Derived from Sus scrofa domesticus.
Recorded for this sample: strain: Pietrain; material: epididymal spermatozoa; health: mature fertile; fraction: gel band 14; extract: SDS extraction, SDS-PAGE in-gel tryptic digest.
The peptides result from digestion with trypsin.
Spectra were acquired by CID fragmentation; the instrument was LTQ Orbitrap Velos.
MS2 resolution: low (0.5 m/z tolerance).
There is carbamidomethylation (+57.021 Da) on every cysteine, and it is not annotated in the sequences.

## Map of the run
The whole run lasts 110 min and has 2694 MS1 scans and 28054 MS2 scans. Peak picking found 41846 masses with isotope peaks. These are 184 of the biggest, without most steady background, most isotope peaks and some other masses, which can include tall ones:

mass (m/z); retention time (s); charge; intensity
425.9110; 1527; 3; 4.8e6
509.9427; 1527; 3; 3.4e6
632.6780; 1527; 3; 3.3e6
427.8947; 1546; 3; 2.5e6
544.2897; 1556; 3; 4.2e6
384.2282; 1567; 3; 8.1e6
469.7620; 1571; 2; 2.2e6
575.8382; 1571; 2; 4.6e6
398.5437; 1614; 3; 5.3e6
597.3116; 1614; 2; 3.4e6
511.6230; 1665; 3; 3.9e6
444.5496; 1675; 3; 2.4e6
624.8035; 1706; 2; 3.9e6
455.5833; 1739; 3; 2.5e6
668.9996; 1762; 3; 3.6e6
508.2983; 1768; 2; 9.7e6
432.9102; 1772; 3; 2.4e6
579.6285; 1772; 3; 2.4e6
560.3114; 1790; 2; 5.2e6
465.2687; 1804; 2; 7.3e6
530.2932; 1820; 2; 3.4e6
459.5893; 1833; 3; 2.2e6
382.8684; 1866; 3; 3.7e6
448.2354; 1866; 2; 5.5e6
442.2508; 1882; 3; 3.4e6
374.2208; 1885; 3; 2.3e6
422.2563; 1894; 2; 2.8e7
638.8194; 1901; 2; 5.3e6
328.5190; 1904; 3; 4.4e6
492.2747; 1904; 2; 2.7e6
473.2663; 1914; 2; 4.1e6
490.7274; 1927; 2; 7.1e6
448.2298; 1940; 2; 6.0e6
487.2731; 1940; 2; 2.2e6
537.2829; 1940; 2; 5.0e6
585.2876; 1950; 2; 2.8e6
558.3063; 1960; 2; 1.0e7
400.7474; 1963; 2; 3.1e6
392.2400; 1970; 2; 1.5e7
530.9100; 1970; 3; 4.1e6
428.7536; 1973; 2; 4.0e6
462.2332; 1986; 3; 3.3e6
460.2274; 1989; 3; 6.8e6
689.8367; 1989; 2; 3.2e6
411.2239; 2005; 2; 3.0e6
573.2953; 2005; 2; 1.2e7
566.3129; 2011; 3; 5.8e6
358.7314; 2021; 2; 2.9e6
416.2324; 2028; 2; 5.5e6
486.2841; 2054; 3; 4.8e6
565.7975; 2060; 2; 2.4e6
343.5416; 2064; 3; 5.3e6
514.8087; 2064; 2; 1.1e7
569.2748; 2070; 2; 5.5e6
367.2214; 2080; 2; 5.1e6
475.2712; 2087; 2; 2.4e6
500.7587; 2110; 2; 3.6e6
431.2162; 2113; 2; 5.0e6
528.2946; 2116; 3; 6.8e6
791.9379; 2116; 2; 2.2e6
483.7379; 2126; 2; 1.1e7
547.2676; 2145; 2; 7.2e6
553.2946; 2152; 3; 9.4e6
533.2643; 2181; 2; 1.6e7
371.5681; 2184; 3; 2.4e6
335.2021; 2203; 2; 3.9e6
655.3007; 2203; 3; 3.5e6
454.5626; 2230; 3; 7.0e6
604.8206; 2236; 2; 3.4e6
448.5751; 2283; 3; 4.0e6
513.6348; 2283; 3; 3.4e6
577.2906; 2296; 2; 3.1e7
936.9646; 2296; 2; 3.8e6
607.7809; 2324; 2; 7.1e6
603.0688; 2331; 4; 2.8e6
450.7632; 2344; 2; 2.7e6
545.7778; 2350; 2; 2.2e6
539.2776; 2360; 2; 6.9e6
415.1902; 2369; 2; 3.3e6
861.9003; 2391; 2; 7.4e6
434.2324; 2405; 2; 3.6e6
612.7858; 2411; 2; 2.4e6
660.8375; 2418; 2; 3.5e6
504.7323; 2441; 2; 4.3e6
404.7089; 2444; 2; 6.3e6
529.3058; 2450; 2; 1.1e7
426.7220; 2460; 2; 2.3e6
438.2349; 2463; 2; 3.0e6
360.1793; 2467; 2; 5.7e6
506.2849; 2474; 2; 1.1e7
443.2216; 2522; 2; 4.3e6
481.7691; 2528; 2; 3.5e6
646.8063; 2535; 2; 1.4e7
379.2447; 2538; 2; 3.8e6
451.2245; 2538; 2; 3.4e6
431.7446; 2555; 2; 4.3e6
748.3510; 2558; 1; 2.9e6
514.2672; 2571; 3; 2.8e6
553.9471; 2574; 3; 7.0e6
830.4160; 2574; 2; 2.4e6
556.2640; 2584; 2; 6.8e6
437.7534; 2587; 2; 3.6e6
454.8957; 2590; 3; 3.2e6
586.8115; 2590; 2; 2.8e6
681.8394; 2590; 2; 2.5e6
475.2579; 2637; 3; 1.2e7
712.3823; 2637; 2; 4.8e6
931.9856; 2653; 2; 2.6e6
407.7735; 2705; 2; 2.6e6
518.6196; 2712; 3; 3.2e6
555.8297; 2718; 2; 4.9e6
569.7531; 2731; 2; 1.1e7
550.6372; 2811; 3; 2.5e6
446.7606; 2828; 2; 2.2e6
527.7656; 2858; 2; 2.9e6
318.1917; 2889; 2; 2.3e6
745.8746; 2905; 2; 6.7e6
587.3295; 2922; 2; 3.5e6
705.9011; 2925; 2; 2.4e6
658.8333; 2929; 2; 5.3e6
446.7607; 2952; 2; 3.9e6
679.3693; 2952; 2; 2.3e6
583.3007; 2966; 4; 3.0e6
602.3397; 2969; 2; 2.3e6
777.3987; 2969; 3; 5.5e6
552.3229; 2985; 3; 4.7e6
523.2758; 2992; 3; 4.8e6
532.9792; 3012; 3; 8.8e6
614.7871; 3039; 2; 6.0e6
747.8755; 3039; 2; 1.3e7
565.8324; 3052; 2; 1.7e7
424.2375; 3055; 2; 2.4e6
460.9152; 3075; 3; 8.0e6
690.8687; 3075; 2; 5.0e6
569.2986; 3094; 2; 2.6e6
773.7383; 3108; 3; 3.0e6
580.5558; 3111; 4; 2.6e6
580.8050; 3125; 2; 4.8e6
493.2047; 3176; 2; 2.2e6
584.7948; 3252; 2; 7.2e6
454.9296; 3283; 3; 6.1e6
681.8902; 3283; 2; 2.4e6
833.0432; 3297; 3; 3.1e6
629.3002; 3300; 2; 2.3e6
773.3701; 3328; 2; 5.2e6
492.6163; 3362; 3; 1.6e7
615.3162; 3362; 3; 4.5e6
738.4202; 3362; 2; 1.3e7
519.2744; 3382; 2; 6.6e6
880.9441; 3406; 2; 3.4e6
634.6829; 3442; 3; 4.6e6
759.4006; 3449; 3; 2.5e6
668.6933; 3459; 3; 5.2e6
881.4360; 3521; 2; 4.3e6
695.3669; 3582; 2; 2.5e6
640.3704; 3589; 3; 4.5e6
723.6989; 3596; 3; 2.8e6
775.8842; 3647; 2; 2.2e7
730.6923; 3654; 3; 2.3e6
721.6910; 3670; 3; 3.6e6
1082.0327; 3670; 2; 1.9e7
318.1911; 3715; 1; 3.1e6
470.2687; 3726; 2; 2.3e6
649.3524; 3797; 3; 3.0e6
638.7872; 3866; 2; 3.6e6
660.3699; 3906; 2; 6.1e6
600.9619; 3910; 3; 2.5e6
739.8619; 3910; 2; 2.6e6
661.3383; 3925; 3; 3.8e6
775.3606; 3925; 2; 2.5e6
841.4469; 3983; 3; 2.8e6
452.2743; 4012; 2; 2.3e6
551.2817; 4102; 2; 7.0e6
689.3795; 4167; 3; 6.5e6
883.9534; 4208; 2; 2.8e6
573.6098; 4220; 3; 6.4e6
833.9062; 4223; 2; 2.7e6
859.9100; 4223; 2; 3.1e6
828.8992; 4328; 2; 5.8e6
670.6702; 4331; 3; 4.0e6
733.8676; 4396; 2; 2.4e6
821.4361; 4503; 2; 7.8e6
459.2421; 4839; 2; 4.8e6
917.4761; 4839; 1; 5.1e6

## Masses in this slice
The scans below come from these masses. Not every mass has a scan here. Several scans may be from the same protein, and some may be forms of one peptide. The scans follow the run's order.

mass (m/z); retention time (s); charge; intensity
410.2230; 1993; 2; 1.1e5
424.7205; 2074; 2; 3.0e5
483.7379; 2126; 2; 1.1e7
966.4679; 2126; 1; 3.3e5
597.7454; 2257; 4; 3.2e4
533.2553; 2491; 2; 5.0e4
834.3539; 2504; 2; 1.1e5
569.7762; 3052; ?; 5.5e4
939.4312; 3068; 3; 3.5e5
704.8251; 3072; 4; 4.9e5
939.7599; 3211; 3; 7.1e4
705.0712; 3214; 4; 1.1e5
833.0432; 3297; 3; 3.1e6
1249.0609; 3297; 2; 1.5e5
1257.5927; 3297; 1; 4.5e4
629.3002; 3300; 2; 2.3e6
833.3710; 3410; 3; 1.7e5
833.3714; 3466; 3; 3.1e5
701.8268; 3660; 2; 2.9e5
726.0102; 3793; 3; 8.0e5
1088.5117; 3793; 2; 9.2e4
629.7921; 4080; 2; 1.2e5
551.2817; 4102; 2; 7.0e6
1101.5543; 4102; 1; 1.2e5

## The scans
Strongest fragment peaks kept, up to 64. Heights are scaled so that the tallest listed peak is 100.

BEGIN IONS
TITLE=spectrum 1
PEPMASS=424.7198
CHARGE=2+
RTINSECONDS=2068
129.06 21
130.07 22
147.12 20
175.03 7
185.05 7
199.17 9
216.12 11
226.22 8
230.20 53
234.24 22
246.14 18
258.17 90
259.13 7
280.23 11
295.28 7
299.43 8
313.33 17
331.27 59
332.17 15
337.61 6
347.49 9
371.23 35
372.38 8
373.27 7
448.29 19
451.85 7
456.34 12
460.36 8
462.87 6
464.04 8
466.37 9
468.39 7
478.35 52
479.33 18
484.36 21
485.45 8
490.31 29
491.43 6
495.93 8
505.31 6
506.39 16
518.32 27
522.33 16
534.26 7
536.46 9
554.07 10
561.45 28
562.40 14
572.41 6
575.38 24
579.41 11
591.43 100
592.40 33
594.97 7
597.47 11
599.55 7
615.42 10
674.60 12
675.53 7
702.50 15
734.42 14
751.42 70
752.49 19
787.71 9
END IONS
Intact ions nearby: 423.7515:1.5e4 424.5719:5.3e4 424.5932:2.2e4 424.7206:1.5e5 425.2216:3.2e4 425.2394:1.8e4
Suggested sequence: PCIFPSK
Certainty: 99%
Could also be: none
Annotated peaks:
147.12: y1
230.20: a2
234.24: y2
258.17: b2
331.27: y3
371.23: b3
372.38: b3 iso1
460.36: y4-H2O
478.35: y4
479.33: y4 iso1
490.31: a4
518.32: b4
591.43: y5
592.40: y5 iso1
615.42: b5
702.50: b6
734.42: y6-NH3
751.42: y6
752.49: y6 iso1

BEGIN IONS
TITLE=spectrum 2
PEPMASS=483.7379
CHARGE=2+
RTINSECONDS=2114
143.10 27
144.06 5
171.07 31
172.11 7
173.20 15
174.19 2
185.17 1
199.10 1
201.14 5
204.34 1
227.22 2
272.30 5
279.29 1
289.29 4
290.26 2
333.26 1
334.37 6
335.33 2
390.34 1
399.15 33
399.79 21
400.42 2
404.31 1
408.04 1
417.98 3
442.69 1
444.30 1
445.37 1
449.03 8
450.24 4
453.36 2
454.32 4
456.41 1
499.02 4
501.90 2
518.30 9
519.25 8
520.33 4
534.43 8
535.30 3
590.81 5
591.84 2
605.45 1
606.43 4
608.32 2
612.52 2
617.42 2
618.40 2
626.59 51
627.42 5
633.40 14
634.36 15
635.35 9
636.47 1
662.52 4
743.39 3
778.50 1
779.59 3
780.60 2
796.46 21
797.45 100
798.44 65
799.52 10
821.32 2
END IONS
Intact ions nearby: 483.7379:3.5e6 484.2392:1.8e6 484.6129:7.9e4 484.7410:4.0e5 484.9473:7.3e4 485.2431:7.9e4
Suggested sequence: AVYDGQWK
Certainty: 95%
Could also be: none
Annotated peaks:
143.10: a2
171.07: b2
333.26: y2
334.37: b3
399.15: y6^2
518.30: y4
606.43: a6
617.42: b6-NH3
633.40: y5
634.36: b6
796.46: y6

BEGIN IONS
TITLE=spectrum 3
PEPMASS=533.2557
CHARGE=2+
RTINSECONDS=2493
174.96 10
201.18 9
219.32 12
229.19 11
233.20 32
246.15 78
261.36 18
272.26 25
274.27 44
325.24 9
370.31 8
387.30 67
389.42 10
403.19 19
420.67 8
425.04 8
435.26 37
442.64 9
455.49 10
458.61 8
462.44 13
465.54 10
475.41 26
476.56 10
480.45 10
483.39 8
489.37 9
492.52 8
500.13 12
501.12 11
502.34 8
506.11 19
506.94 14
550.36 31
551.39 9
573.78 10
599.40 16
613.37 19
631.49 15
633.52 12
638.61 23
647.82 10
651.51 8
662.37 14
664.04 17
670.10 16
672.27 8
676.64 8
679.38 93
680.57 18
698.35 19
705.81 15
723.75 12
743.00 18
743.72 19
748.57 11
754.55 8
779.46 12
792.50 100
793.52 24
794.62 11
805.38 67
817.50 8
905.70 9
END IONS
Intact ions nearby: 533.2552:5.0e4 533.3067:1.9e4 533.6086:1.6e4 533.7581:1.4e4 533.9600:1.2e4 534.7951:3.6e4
Suggested sequence: CLIEDYPR
Certainty: 99%
Could also be: none
Annotated peaks:
246.15: a2
272.26: y2
274.27: b2
370.31: b3-NH3
387.30: b3
435.26: y3
550.36: y4
551.39: y4 iso1
613.37: b5-H2O
631.49: b5
662.37: y5-NH3
679.38: y5
680.57: y5 iso1
792.50: y6
793.52: y6 iso1
905.70: y7

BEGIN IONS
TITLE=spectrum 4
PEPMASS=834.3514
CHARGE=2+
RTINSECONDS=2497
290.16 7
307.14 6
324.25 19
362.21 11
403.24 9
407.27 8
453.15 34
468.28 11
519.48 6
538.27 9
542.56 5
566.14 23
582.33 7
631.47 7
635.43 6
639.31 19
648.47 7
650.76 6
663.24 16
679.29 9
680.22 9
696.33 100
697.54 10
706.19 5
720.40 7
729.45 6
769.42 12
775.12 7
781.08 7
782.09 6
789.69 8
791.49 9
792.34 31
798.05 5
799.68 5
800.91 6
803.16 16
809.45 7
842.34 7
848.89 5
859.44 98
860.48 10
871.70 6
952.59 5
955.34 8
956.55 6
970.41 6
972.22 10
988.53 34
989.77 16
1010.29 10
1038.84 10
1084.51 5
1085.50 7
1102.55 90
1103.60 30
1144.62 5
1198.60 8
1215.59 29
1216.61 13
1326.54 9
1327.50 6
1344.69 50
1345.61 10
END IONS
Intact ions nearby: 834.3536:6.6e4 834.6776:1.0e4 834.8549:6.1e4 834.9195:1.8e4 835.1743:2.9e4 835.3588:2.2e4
Suggested sequence: YCEINEYGGNSFSK
Certainty: 99%
Could also be: none
Annotated peaks:
307.14: b2-NH3
324.25: b2
453.15: b3
468.28: y4
538.27: a4
566.14: b4
582.33: y5
639.31: y6
663.24: b5-NH3
679.29: y7-NH3
696.33: y7
792.34: b6-NH3
809.45: b6
842.34: y8-NH3
859.44: y8
860.48: y8 iso1
955.34: b7-NH3
970.41: y9-H2O
988.53: y9
1084.51: y10-H2O
1085.50: y10-NH3
1102.55: y10
1103.60: y10 iso1
1198.60: y11-NH3
1215.59: y11
1216.61: y11 iso1
1326.54: y12-H2O
1327.50: y12-H2O iso1
1344.69: y12
1345.61: y12 iso1

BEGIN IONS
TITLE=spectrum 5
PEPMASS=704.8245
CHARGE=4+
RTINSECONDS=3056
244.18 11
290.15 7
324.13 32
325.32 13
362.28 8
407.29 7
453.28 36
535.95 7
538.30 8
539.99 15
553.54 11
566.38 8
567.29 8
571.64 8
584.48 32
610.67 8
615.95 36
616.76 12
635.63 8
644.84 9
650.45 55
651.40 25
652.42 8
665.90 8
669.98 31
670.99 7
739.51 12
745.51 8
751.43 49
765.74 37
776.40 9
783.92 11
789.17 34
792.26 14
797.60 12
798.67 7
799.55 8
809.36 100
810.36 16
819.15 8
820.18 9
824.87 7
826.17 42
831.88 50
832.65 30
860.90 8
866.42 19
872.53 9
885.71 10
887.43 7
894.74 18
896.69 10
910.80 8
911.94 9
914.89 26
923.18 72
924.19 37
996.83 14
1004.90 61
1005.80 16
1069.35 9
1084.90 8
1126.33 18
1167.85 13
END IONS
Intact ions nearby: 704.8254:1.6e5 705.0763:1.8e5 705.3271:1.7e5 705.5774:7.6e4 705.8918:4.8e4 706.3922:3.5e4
Relative to scan 4, the neutral mass is about 1148.58 Da heavier. Shared peaks include that scan's b2, b3 and b4.
Suggested sequence: YCEINEYGGNSFSKPCIFPSKYR
Certainty: 99%
Could also be: none
Annotated peaks:
324.13: b2
453.28: b3
535.95: y8^2
538.30: a4
539.99: y13^3
553.54: y4
566.38: b4
584.48: y9^2
615.95: y16^3
650.45: y5
651.40: y5 iso1
751.43: y19^3
765.74: y12^2
789.17: y20^3
792.26: b6-NH3
797.60: y6
798.67: y6 iso1
809.36: b6 or y13^2
831.88: y21^3
866.42: y14^2
894.74: y15^2
910.80: y7
923.18: y16^2
1004.90: y17^2
1069.35: y18^2 or b9-NH3
1126.33: y19^2

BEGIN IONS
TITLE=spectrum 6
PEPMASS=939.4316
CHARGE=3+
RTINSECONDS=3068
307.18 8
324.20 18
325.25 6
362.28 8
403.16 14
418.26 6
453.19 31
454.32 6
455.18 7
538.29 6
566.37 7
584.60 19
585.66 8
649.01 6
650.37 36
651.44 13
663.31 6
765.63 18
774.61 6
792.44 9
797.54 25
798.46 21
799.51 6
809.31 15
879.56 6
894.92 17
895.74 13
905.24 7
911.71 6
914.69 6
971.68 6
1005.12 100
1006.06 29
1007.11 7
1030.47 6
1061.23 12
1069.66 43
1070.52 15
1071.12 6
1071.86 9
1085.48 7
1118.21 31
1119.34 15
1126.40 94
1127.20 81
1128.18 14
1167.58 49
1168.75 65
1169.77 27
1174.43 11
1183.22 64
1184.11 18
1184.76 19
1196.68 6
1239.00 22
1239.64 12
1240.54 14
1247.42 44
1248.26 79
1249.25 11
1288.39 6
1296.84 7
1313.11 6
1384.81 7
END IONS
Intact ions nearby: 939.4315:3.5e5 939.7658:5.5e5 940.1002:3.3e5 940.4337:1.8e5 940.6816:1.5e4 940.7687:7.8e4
The same neutral mass as scan 5, at another charge and at about the same time. Recurring here: scan 5's b3, b4, y5, y6, y9^2, y12^2, y15^2 and y19^2.
Suggested sequence: YCEINEYGGNSFSKPCIFPSKYR
Certainty: 99%
Could also be: none
Annotated peaks:
324.20: b2
453.19: b3
454.32: b3 iso1
538.29: a4
566.37: b4
584.60: y9^2
650.37: y5
651.44: y5 iso1
663.31: b5-NH3
765.63: y12^2
797.54: y6
809.31: b6
894.92: y15^2
1126.40: y19^2
1167.58: y9
1240.54: b21^2
1247.42: y21^2

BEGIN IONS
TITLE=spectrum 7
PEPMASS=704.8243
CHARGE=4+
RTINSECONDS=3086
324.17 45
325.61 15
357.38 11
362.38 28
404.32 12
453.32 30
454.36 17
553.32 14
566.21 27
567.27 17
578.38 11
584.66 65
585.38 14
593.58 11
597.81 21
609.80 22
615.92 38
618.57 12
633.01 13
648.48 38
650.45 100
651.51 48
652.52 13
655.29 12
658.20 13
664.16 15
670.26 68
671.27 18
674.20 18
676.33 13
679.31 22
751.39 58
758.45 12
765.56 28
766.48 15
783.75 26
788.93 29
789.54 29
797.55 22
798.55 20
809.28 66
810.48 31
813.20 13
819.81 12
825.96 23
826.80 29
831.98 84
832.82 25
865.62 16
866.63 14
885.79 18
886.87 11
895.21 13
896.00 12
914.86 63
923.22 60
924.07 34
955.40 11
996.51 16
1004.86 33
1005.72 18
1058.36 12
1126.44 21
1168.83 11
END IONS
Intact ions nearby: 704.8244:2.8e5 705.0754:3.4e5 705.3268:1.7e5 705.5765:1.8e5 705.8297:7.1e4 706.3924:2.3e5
Same precursor as scan 5. Shared peaks include that scan's y9^2, y12^2, y16^2, y16^3, y17^2, y19^2, y19^3 and y21^3.
Suggested sequence: YCEINEYGGNSFSKPCIFPSKYR
Certainty: 99%
Could also be: none
Annotated peaks:
324.17: b2
453.32: b3
553.32: y4
566.21: b4
584.66: y9^2
615.92: y16^3
648.48: y10^2
650.45: y5
651.51: y5 iso1
670.26: y17^3
751.39: y19^3
765.56: y12^2
797.55: y6
809.28: b6 or y13^2
831.98: y21^3
923.22: y16^2
955.40: b7-NH3
1004.86: y17^2
1126.44: y19^2

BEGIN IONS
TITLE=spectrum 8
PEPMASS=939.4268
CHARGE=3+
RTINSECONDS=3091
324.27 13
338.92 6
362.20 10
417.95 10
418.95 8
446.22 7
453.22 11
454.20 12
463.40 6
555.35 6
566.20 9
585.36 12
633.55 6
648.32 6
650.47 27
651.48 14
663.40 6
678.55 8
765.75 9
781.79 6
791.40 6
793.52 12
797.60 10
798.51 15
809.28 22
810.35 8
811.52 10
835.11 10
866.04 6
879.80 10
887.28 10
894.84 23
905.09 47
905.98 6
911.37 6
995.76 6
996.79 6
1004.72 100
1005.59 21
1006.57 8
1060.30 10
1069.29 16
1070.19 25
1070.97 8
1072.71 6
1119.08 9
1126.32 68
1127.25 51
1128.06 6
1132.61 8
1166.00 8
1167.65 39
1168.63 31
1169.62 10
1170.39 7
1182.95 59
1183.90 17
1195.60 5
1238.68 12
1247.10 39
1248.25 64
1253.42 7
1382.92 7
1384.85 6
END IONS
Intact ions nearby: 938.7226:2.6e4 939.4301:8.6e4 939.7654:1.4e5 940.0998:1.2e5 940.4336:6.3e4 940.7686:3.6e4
Same neutral mass as scan 7, in a different charge state and at about the same time. Shared peaks include scan 7's b3, b4, y5, y6, y10^2, y12^2, y17^2 and y19^2.
Suggested sequence: YCEINEYGGNSFSKPCIFPSKYR
Certainty: 90%
Could also be: none
Annotated peaks:
324.27: b2
453.22: b3
566.20: b4
648.32: y10^2
650.47: y5
651.48: y5 iso1
663.40: b5-NH3
765.75: y12^2
791.40: b6-H2O
797.60: y6
809.28: b6 or y13^2
866.04: y14^2
894.84: y15^2
995.76: y17-H2O^2
1004.72: y17^2
1060.30: y18-H2O^2
1069.29: y18^2
1126.32: y19^2
1132.61: b19^2
1167.65: y9
1168.63: y9 iso1
1182.95: y20^2
1247.10: y21^2
1382.92: y11

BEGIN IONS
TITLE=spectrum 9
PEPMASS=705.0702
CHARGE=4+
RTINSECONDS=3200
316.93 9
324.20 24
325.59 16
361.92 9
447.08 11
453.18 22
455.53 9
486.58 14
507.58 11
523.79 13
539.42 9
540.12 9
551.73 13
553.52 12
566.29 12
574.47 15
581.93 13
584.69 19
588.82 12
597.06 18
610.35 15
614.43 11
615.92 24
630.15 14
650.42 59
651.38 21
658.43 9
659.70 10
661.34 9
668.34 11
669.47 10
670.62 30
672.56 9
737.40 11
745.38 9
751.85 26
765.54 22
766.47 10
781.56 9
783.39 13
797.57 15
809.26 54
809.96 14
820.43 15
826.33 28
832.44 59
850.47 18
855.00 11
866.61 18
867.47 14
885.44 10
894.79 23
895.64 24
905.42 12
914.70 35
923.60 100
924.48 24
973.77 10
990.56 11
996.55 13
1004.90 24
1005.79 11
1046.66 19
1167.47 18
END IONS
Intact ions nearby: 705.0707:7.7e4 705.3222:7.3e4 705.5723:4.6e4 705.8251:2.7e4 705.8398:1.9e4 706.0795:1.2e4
Compared with scan 6, this peptide measures about 0.98 Da heavier. Shared peaks include scan 6's b2, b3, b4, y5, y6 and y12^2.
Suggested sequence: YCEINEYGGN[Deamidated]SFSKPCIFPSKYR
Certainty: 90%
Could also be: none
Annotated peaks:
324.20: b2
453.18: b3
553.52: y4
566.29: b4
650.42: y5
651.38: y5 iso1
765.54: y12^2
797.57: y6
809.26: b6 or y13^2
832.44: y21^3
866.61: y14^2
914.70: y16-H2O^2
923.60: y16^2
1167.47: y9 or b20-H2O^2

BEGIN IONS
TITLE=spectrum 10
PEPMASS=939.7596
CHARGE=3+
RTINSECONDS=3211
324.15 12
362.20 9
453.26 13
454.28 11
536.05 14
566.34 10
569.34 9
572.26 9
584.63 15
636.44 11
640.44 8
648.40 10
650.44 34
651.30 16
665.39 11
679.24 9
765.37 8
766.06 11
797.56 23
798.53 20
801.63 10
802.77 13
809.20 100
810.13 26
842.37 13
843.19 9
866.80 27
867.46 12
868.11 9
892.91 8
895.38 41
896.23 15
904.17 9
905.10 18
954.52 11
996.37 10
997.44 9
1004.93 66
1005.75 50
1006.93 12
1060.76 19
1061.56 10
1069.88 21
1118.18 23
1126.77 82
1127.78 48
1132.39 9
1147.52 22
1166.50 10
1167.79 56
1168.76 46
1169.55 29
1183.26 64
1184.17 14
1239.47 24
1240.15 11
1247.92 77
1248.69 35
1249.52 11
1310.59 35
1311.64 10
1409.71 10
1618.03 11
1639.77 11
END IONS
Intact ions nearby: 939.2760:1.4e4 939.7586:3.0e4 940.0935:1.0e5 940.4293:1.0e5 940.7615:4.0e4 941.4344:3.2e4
Same neutral mass as scan 9, at another charge and at about the same time. The peaks in common include scan 9's b2, b3, b4, y5, y6, y12^2 and y14^2.
Suggested sequence: YCEINEYGGN[Deamidated]SFSKPCIFPSKYR
Certainty: 80%
Could also be: none
Annotated peaks:
324.15: b2
453.26: b3
536.05: y8^2
566.34: b4
584.63: y9^2
648.40: y10^2
650.44: y5
651.30: y5 iso1
765.37: y12^2
797.56: y6
809.20: y13^2
866.80: y14^2
895.38: y15^2
954.52: b16^2 or b7-H2O
1004.93: y17^2
1060.76: y18-H2O^2
1069.88: y18^2
1126.77: y19^2
1167.79: y9
1168.76: y9 iso1
1183.26: y20^2
1247.92: y21^2

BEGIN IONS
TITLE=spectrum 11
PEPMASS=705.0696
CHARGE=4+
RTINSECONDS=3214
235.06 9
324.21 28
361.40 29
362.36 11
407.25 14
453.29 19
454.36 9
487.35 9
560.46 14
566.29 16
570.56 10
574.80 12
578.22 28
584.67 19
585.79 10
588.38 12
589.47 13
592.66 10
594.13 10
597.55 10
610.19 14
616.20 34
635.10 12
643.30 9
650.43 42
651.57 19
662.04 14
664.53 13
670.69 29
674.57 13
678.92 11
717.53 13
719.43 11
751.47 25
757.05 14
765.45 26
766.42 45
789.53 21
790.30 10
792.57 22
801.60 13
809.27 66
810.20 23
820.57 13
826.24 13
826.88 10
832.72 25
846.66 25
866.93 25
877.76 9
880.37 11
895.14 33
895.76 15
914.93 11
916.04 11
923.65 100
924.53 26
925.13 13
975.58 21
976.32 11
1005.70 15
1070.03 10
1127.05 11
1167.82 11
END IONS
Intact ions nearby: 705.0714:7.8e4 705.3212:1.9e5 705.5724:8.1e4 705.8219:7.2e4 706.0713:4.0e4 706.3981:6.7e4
Same precursor as scan 9 and at about the same time. Recurring here: that scan's b2, b3, b4, y5, y12^2 and y16^2.
Suggested sequence: YCEINEYGGN[Deamidated]SFSKPCIFPSKYR
Certainty: 80%
Could also be: YCEIN[Deamidated]EYGGNSFSKPCIFPSKYR - 10%
The fragments leave the site open.
Annotated peaks (first sequence):
324.21: b2
453.29: b3
566.29: b4
578.22: y14^3
616.20: y16^3
650.43: y5
651.57: y5 iso1
765.45: y12^2
809.27: b6 or y13^2
895.14: y15^2
923.65: y16^2
1167.82: y9 or b20-H2O^2

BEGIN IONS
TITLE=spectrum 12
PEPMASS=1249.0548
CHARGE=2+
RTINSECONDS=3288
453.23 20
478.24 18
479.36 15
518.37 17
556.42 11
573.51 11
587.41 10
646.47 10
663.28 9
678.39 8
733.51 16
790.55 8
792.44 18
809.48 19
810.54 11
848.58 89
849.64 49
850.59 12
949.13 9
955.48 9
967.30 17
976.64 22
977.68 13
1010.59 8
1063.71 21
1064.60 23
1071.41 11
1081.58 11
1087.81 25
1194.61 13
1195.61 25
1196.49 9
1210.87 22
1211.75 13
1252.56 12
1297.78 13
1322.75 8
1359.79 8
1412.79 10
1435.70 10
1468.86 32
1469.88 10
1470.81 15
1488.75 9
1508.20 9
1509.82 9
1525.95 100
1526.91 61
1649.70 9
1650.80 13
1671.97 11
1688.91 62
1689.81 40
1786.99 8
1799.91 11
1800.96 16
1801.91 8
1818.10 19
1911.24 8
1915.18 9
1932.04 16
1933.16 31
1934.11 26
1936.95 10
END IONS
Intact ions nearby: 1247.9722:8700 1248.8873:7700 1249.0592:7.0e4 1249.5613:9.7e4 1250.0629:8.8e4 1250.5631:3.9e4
Relative to scan 8, the neutral mass is about 319.16 Da lighter. Shared peaks include scan 8's b3. Shifted by that mass, divided by the ion's charge: scan 8's y9 to 848.58 (y7 here), y11 to 1063.71 (y9 here), y21^2 to 1087.81 (y19^2 here).
Suggested sequence: YCEINEYGGNSFSKPCIFPSK
Certainty: 90%
Could also be: none
Annotated peaks:
453.23: b3
573.51: y5-H2O
663.28: b5-NH3
733.51: y6-H2O
792.44: b6-NH3
809.48: b6
810.54: b6 iso1
848.58: y7
849.64: y7 iso1
955.48: b7-NH3
976.64: y8
977.68: y8 iso1
1010.59: b17^2
1063.71: y9
1087.81: y19^2
1210.87: y10
1211.75: y10 iso1
1297.78: y11
1468.86: y13
1469.88: y13 iso1
1525.95: y14
1526.91: y14 iso1
1649.70: b14
1688.91: y15
1689.81: y15 iso1
1800.96: y16-NH3
1801.91: y16-NH3 iso1
1818.10: y16
1932.04: y17

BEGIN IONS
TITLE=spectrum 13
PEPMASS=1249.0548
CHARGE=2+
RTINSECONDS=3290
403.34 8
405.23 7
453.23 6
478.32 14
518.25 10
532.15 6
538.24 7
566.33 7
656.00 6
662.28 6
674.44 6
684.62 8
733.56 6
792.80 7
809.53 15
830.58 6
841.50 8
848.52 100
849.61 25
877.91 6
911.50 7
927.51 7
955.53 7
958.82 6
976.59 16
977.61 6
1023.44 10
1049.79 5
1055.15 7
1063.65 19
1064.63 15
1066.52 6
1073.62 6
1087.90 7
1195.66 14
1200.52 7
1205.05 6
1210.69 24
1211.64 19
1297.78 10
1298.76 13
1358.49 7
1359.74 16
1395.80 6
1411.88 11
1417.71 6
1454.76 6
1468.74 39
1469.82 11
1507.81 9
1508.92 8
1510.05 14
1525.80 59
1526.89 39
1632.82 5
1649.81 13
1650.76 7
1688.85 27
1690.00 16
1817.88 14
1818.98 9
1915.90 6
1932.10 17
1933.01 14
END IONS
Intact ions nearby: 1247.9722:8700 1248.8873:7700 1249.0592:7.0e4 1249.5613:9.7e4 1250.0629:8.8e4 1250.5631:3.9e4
The same precursor as scan 12 and at about the same time. Recurring here: scan 12's y9, y10, y11, y13, y14, y15, y16 and y17.
Suggested sequence: YCEINEYGGNSFSKPCIFPSK
Certainty: 90%
Could also be: none
Annotated peaks:
453.23: b3
478.32: y4
538.24: a4
566.33: b4
662.28: b5-H2O
733.56: y6-H2O
809.53: b6
830.58: y7-H2O
848.52: y7
849.61: y7 iso1
955.53: b7-NH3
976.59: y8
977.61: y8 iso1
1023.44: y18^2
1063.65: y9
1064.63: y9 iso1
1200.52: b10
1210.69: y10
1211.64: y10 iso1
1297.78: y11
1411.88: y12
1417.71: b12-NH3
1468.74: y13
1469.82: y13 iso1
1507.81: y14-H2O
1508.92: y14-H2O iso1
1525.80: y14
1526.89: y14 iso1
1632.82: b14-NH3
1649.81: b14
1650.76: b14 iso1
1688.85: y15
1690.00: y15 iso1
1817.88: y16
1818.98: y16 iso1
1932.10: y17
1933.01: y17 iso1

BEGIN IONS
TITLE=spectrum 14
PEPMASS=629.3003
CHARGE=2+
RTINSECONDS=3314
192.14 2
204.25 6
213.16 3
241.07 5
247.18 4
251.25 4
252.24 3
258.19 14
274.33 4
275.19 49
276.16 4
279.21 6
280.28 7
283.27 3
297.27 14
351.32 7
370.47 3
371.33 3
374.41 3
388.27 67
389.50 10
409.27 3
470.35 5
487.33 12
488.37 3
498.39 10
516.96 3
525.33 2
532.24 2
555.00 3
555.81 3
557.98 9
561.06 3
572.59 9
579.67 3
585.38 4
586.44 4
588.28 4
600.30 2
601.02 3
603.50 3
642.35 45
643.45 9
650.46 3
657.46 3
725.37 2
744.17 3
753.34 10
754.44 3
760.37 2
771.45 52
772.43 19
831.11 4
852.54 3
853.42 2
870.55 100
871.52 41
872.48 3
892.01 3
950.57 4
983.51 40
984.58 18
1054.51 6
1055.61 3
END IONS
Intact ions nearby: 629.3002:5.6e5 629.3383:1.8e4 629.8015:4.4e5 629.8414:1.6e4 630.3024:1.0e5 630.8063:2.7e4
Suggested sequence: NCIVEGSFFGK
Certainty: 99%
Could also be: none
Annotated peaks:
204.25: y2
247.18: a2
258.19: b2-NH3
275.19: b2
351.32: y3
388.27: b3
470.35: b4-NH3
487.33: b4
488.37: b4 iso1
498.39: y4
572.59: y10^2
585.38: y5
642.35: y6
643.45: y6 iso1
760.37: b7
771.45: y7
772.43: y7 iso1
852.54: y8-H2O
870.55: y8
871.52: y8 iso1
983.51: y9
984.58: y9 iso1
1054.51: b9
1055.61: b9 iso1

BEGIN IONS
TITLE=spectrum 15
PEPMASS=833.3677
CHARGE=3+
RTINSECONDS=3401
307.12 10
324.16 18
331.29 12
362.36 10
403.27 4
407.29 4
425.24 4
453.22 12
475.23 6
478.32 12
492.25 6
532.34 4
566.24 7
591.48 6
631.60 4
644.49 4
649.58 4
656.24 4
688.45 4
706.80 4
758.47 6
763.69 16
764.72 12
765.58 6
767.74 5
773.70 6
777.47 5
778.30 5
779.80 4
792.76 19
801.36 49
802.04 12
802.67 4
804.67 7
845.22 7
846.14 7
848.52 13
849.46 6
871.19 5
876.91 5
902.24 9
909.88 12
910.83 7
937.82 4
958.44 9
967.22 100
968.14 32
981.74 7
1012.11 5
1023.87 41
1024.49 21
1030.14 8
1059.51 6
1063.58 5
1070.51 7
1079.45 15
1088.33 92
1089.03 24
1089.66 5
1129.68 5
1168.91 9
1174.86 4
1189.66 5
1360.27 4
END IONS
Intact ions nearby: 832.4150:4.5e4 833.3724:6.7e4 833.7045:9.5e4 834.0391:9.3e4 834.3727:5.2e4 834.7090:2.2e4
Compared with scan 12, the neutral mass is about 0.99 Da heavier. The peaks in common include scan 12's b3, y7 and y9.
Suggested sequence: YCEINEYGGN[Deamidated]SFSKPCIFPSK
Certainty: 80%
Could also be: YCEIN[Deamidated]EYGGNSFSKPCIFPSK - 10%
The fragments leave the site open.
Annotated peaks (first sequence):
307.12: b2-NH3
324.16: b2
331.29: y3
425.24: a3
453.22: b3
478.32: y4
532.34: y9^2
566.24: b4
591.48: y5
649.58: y11^2
763.69: y14^2
848.52: y7
849.46: y7 iso1
909.88: y16^2
967.22: y17^2
1023.87: y18^2
1063.58: y9
1088.33: y19^2

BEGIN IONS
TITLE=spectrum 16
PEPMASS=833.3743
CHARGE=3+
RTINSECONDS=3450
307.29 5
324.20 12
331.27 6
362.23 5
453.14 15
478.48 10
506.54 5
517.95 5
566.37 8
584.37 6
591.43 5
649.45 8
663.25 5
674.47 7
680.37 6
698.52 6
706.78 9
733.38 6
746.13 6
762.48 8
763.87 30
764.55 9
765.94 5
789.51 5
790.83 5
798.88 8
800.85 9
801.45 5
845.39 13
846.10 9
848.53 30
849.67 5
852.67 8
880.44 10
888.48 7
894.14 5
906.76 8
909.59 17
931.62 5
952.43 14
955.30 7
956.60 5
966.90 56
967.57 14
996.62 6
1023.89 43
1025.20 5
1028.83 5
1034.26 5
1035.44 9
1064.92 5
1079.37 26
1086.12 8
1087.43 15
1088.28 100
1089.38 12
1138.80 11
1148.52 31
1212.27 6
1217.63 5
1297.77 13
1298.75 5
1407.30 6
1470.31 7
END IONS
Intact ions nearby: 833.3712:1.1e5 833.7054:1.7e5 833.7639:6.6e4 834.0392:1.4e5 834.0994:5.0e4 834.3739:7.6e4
Compared with scan 12, this peptide measures about 1.01 Da heavier. Shared peaks include that scan's b3, y7, y11 and y19^2.
Suggested sequence: YCEINEYGGN[Deamidated]SFSKPCIFPSK
Certainty: 90%
Could also be: none
Annotated peaks:
324.20: b2
331.27: y3
453.14: b3
478.48: y4
566.37: b4
591.43: y5
649.45: y11^2
663.25: b5-NH3
680.37: b5
706.78: y12^2
733.38: y6-H2O
763.87: y14^2
845.39: y15^2
848.53: y7
849.67: y7 iso1
966.90: y17^2
1023.89: y18^2
1079.37: y19-H2O^2
1088.28: y19^2
1297.77: y11
1298.75: y11 iso1

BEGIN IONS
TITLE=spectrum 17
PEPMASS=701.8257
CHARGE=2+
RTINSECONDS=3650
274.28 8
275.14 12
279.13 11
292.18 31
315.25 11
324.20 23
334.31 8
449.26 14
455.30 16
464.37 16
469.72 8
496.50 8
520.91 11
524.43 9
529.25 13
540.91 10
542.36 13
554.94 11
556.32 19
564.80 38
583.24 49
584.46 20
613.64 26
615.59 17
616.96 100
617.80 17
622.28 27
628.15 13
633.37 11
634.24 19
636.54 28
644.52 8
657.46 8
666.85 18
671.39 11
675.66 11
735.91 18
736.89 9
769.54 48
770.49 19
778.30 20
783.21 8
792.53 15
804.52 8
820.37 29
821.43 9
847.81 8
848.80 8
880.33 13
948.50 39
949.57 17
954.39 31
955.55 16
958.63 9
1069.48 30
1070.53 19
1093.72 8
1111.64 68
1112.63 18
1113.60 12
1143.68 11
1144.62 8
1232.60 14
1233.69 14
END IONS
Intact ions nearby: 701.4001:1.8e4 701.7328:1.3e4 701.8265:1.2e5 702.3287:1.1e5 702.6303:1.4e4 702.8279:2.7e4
Compared with scan 2, the neutral mass is about 436.18 Da heavier. Shared peaks include that scan's b3 and b6. Moved by the same mass, divided by the ion's charge: scan 2's y2 to 769.54 (y5 here), y4 to 954.39 (y7 here), y5 to 1069.48 (y8 here), y6 to 1232.60 (y9 here), y6^2 to 616.96 (y9^2 here).
Suggested sequence: AVYDGQWKYCL
Certainty: 99%
Could also be: none
Annotated peaks:
292.18: y2
334.31: b3
449.26: b4
455.30: y3
583.24: y4
616.96: y9^2
634.24: b6
769.54: y5
770.49: y5 iso1
820.37: b7
821.43: b7 iso1
948.50: b8
949.57: b8 iso1
954.39: y7
955.55: y7 iso1
1069.48: y8
1070.53: y8 iso1
1111.64: b9
1112.63: b9 iso1
1232.60: y9

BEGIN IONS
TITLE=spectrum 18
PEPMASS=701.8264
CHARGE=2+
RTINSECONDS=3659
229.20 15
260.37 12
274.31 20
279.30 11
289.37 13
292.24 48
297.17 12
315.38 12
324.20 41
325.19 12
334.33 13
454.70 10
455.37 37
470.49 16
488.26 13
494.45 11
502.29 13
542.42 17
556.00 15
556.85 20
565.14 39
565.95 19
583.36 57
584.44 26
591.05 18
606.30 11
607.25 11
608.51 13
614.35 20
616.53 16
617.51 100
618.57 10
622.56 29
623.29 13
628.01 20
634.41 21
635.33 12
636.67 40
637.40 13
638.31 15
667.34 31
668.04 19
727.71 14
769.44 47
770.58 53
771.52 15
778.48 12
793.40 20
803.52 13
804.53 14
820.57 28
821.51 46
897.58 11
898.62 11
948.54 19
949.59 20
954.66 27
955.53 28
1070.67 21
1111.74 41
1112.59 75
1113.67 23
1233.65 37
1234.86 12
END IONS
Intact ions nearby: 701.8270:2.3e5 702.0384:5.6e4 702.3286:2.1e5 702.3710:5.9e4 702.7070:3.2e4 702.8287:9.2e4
Same precursor as scan 17 and at about the same time. The peaks in common include that scan's b7, b8, b9, y2, y3, y4, y5 and y7.
Suggested sequence: AVYDGQWKYCL
Certainty: 99%
Could also be: none
Annotated peaks:
274.31: y2-H2O
292.24: y2
334.33: b3
455.37: y3
488.26: b5-H2O
583.36: y4
584.44: y4 iso1
634.41: b6
636.67: b10^2
769.44: y5
803.52: b7-NH3
820.57: b7
897.58: y6
948.54: b8
954.66: y7
1111.74: b9

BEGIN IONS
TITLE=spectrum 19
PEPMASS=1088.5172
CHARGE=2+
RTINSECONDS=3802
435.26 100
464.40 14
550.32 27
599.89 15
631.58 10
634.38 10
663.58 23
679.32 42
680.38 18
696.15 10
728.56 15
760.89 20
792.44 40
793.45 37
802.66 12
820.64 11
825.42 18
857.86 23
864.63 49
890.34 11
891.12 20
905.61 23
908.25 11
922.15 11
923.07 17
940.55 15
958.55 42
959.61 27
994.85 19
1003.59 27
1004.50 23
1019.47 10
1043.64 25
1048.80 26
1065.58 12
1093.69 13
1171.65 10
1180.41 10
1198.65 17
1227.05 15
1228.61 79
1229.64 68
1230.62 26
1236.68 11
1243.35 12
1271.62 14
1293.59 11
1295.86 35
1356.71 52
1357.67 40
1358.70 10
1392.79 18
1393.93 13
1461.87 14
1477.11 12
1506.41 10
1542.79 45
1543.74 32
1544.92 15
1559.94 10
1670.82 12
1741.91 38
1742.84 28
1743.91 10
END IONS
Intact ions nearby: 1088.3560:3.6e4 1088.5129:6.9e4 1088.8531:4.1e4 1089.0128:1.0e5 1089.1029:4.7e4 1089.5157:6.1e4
Relative to scan 18, this peptide measures about 773.38 Da heavier. The peaks in common include that scan's b6. Moved by the same mass: scan 18's y2 to 1065.58 (y8 here), y3 to 1228.61 (y9 here), y4 to 1356.71 (y10 here), y5 to 1542.79 (y11 here), y6 to 1670.82 (y12 here).
Suggested sequence: AVYDGQWKYCLIEDYPR
Certainty: 99%
Could also be: none
Annotated peaks:
435.26: y3
550.32: y4
634.38: b6
679.32: y5
680.38: y5 iso1
792.44: y6
864.63: y13^2
905.61: y7
922.15: y14^2
1003.59: y15^2
1065.58: y8
1228.61: y9
1229.64: y9 iso1
1271.62: b10
1356.71: y10
1357.67: y10 iso1
1542.79: y11
1543.74: y11 iso1
1670.82: y12
1741.91: b14
1742.84: b14 iso1

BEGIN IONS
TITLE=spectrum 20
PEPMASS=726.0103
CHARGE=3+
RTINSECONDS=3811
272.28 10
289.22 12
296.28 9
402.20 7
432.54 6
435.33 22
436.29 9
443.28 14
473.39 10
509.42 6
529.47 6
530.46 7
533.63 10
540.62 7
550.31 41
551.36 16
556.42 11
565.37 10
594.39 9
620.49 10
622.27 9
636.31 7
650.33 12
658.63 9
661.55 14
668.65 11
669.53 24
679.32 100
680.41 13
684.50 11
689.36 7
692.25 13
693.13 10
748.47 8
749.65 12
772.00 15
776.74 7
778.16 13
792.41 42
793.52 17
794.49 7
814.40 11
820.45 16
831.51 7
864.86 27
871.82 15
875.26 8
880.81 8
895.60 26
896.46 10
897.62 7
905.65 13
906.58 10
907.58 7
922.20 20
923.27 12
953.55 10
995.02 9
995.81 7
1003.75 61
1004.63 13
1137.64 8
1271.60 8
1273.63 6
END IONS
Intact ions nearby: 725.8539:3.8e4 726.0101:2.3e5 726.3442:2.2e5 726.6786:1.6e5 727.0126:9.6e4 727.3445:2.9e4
Same neutral mass as scan 19, at another charge and at about the same time. The peaks in common include that scan's y3, y4, y5, y6, y7, y13^2, y14^2 and y15^2.
Suggested sequence: AVYDGQWKYCLIEDYPR
Certainty: 99%
Could also be: none
Annotated peaks:
272.28: y2
435.33: y3
533.63: y8^2
550.31: y4
551.36: y4 iso1
556.42: b9^2
636.31: b10^2
669.53: y15^3
679.32: y5
680.41: y5 iso1
749.65: b12^2
772.00: y11^2
792.41: y6
793.52: y6 iso1
820.45: b7
864.86: y13^2
905.65: y7
922.20: y14^2
1003.75: y15^2
1271.60: b10

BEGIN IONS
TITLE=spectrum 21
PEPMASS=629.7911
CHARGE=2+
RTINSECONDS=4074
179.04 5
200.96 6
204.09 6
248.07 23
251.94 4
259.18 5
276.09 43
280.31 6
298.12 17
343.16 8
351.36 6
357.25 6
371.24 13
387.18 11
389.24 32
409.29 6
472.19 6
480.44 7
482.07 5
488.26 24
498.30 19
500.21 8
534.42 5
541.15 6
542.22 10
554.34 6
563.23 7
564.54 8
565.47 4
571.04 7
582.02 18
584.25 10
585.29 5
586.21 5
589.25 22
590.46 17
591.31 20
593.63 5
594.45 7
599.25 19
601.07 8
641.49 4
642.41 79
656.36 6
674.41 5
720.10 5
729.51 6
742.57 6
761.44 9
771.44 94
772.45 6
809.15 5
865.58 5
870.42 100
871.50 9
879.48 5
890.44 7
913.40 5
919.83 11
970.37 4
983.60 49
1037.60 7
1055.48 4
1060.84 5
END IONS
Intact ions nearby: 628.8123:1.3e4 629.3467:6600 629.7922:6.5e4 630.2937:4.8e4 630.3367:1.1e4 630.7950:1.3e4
Compared with scan 14, the neutral mass is about 0.98 Da heavier. Shared peaks include that scan's y2, y3, y4, y6, y7, y8 and y9.
Suggested sequence: N[Deamidated]CIVEGSFFGK
Certainty: 99%
Could also be: none
Annotated peaks:
204.09: y2
248.07: a2
259.18: b2-NH3
276.09: b2
351.36: y3
371.24: b3-H2O
389.24: b3
488.26: b4
498.30: y4
599.25: b5-H2O
642.41: y6
656.36: b6-H2O
674.41: b6
761.44: b7
771.44: y7
772.45: y7 iso1
870.42: y8
871.50: y8 iso1
890.44: b8-H2O
983.60: y9
1037.60: b9-H2O
1055.48: b9

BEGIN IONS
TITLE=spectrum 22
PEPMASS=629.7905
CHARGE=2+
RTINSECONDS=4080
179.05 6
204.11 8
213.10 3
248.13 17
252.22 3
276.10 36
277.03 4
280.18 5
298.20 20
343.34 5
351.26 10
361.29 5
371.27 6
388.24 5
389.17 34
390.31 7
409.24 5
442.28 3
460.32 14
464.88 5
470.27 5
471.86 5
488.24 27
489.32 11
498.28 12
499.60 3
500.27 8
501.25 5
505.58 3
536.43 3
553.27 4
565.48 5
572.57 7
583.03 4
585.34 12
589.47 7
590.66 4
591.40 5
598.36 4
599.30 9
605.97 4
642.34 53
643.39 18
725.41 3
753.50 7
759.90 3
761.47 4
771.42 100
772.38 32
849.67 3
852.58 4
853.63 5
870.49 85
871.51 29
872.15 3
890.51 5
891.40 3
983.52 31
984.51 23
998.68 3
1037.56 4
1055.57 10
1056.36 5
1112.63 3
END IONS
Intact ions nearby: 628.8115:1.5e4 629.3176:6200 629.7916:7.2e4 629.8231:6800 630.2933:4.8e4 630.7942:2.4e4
The same precursor as scan 21 and at about the same time. Recurring here: that scan's b9, y2, y3, y4, y6, y7, y8 and y9.
Suggested sequence: N[Deamidated]CIVEGSFFGK
Certainty: 99%
Could also be: none
Annotated peaks:
204.11: y2
248.13: a2
276.10: b2
351.26: y3
361.29: a3
371.27: b3-H2O
389.17: b3
390.31: b3 iso1
460.32: a4
470.27: b4-H2O
488.24: b4
489.32: b4 iso1
498.28: y4
585.34: y5
599.30: b5-H2O
642.34: y6
643.39: y6 iso1
761.47: b7
771.42: y7
772.38: y7 iso1
870.49: y8
871.51: y8 iso1
983.52: y9
984.51: y9 iso1
1037.56: b9-H2O
1055.57: b9
1112.63: b10

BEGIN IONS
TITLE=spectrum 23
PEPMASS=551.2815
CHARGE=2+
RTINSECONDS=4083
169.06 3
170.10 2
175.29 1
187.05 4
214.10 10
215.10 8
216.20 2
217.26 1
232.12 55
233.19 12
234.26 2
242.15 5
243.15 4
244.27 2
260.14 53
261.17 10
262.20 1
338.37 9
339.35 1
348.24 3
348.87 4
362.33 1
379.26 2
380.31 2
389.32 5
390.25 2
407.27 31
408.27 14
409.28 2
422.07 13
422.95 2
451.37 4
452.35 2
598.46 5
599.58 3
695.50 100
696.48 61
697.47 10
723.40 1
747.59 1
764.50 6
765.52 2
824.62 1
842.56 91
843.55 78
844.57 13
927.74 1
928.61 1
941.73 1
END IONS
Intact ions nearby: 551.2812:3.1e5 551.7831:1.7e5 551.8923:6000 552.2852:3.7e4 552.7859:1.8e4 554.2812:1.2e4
Suggested sequence: CVFPFIYR
Certainty: 99%
Could also be: none
Annotated peaks:
232.12: a2
242.15: b2-H2O
260.14: b2
338.37: y2
348.24: y5^2
389.32: b3-H2O
407.27: b3
422.07: y6^2
451.37: y3
598.46: y4
599.58: y4 iso1
695.50: y5
764.50: b6
765.52: b6 iso1
842.56: y6

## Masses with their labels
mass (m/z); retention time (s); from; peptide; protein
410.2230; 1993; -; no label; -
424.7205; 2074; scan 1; PCIFPSK; ELSPBP1
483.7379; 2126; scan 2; AVYDGQWK; ELSPBP1
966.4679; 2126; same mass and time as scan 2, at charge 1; AVYDGQWK; ELSPBP1
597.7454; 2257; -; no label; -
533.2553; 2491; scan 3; CLIEDYPR; ELSPBP1
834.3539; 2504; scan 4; YCEINEYGGNSFSK; ELSPBP1
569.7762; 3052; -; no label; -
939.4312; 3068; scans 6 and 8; YCEINEYGGNSFSKPCIFPSKYR; ELSPBP1
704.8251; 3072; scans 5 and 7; YCEINEYGGNSFSKPCIFPSKYR; ELSPBP1
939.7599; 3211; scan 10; YCEINEYGGN[Deamidated]SFSKPCIFPSKYR (uncertain); ELSPBP1, if the peptide is right
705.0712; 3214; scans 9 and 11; YCEINEYGGN[Deamidated]SFSKPCIFPSKYR; ELSPBP1
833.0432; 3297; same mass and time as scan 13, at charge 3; YCEINEYGGNSFSKPCIFPSK; ELSPBP1
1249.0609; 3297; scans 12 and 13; YCEINEYGGNSFSKPCIFPSK; ELSPBP1
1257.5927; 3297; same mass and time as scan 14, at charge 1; NCIVEGSFFGK; ELSPBP1
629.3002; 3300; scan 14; NCIVEGSFFGK; ELSPBP1
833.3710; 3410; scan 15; YCEINEYGGN[Deamidated]SFSKPCIFPSK (site uncertain); ELSPBP1
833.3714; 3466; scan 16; YCEINEYGGN[Deamidated]SFSKPCIFPSK; ELSPBP1
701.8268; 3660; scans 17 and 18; AVYDGQWKYCL; ELSPBP1
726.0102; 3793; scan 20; AVYDGQWKYCLIEDYPR; ELSPBP1
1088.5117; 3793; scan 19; AVYDGQWKYCLIEDYPR; ELSPBP1
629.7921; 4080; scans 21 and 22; N[Deamidated]CIVEGSFFGK; ELSPBP1
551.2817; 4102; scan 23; CVFPFIYR; ELSPBP1
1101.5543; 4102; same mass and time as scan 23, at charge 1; CVFPFIYR; ELSPBP1

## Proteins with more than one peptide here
- Scans 1, 2, 3, 4, 5, 6, 7, 8, 9, 11, 12, 13, 14, 15, 16, 17, 18, 19, 20, 21, 22 and 23: 10 peptides of Epididymal sperm-binding protein 1 (ELSPBP1, Q7YR83). These scans cover residues 57-81, 87-97 and 114-136 of its 223 residues. Scan 10 may belong here too.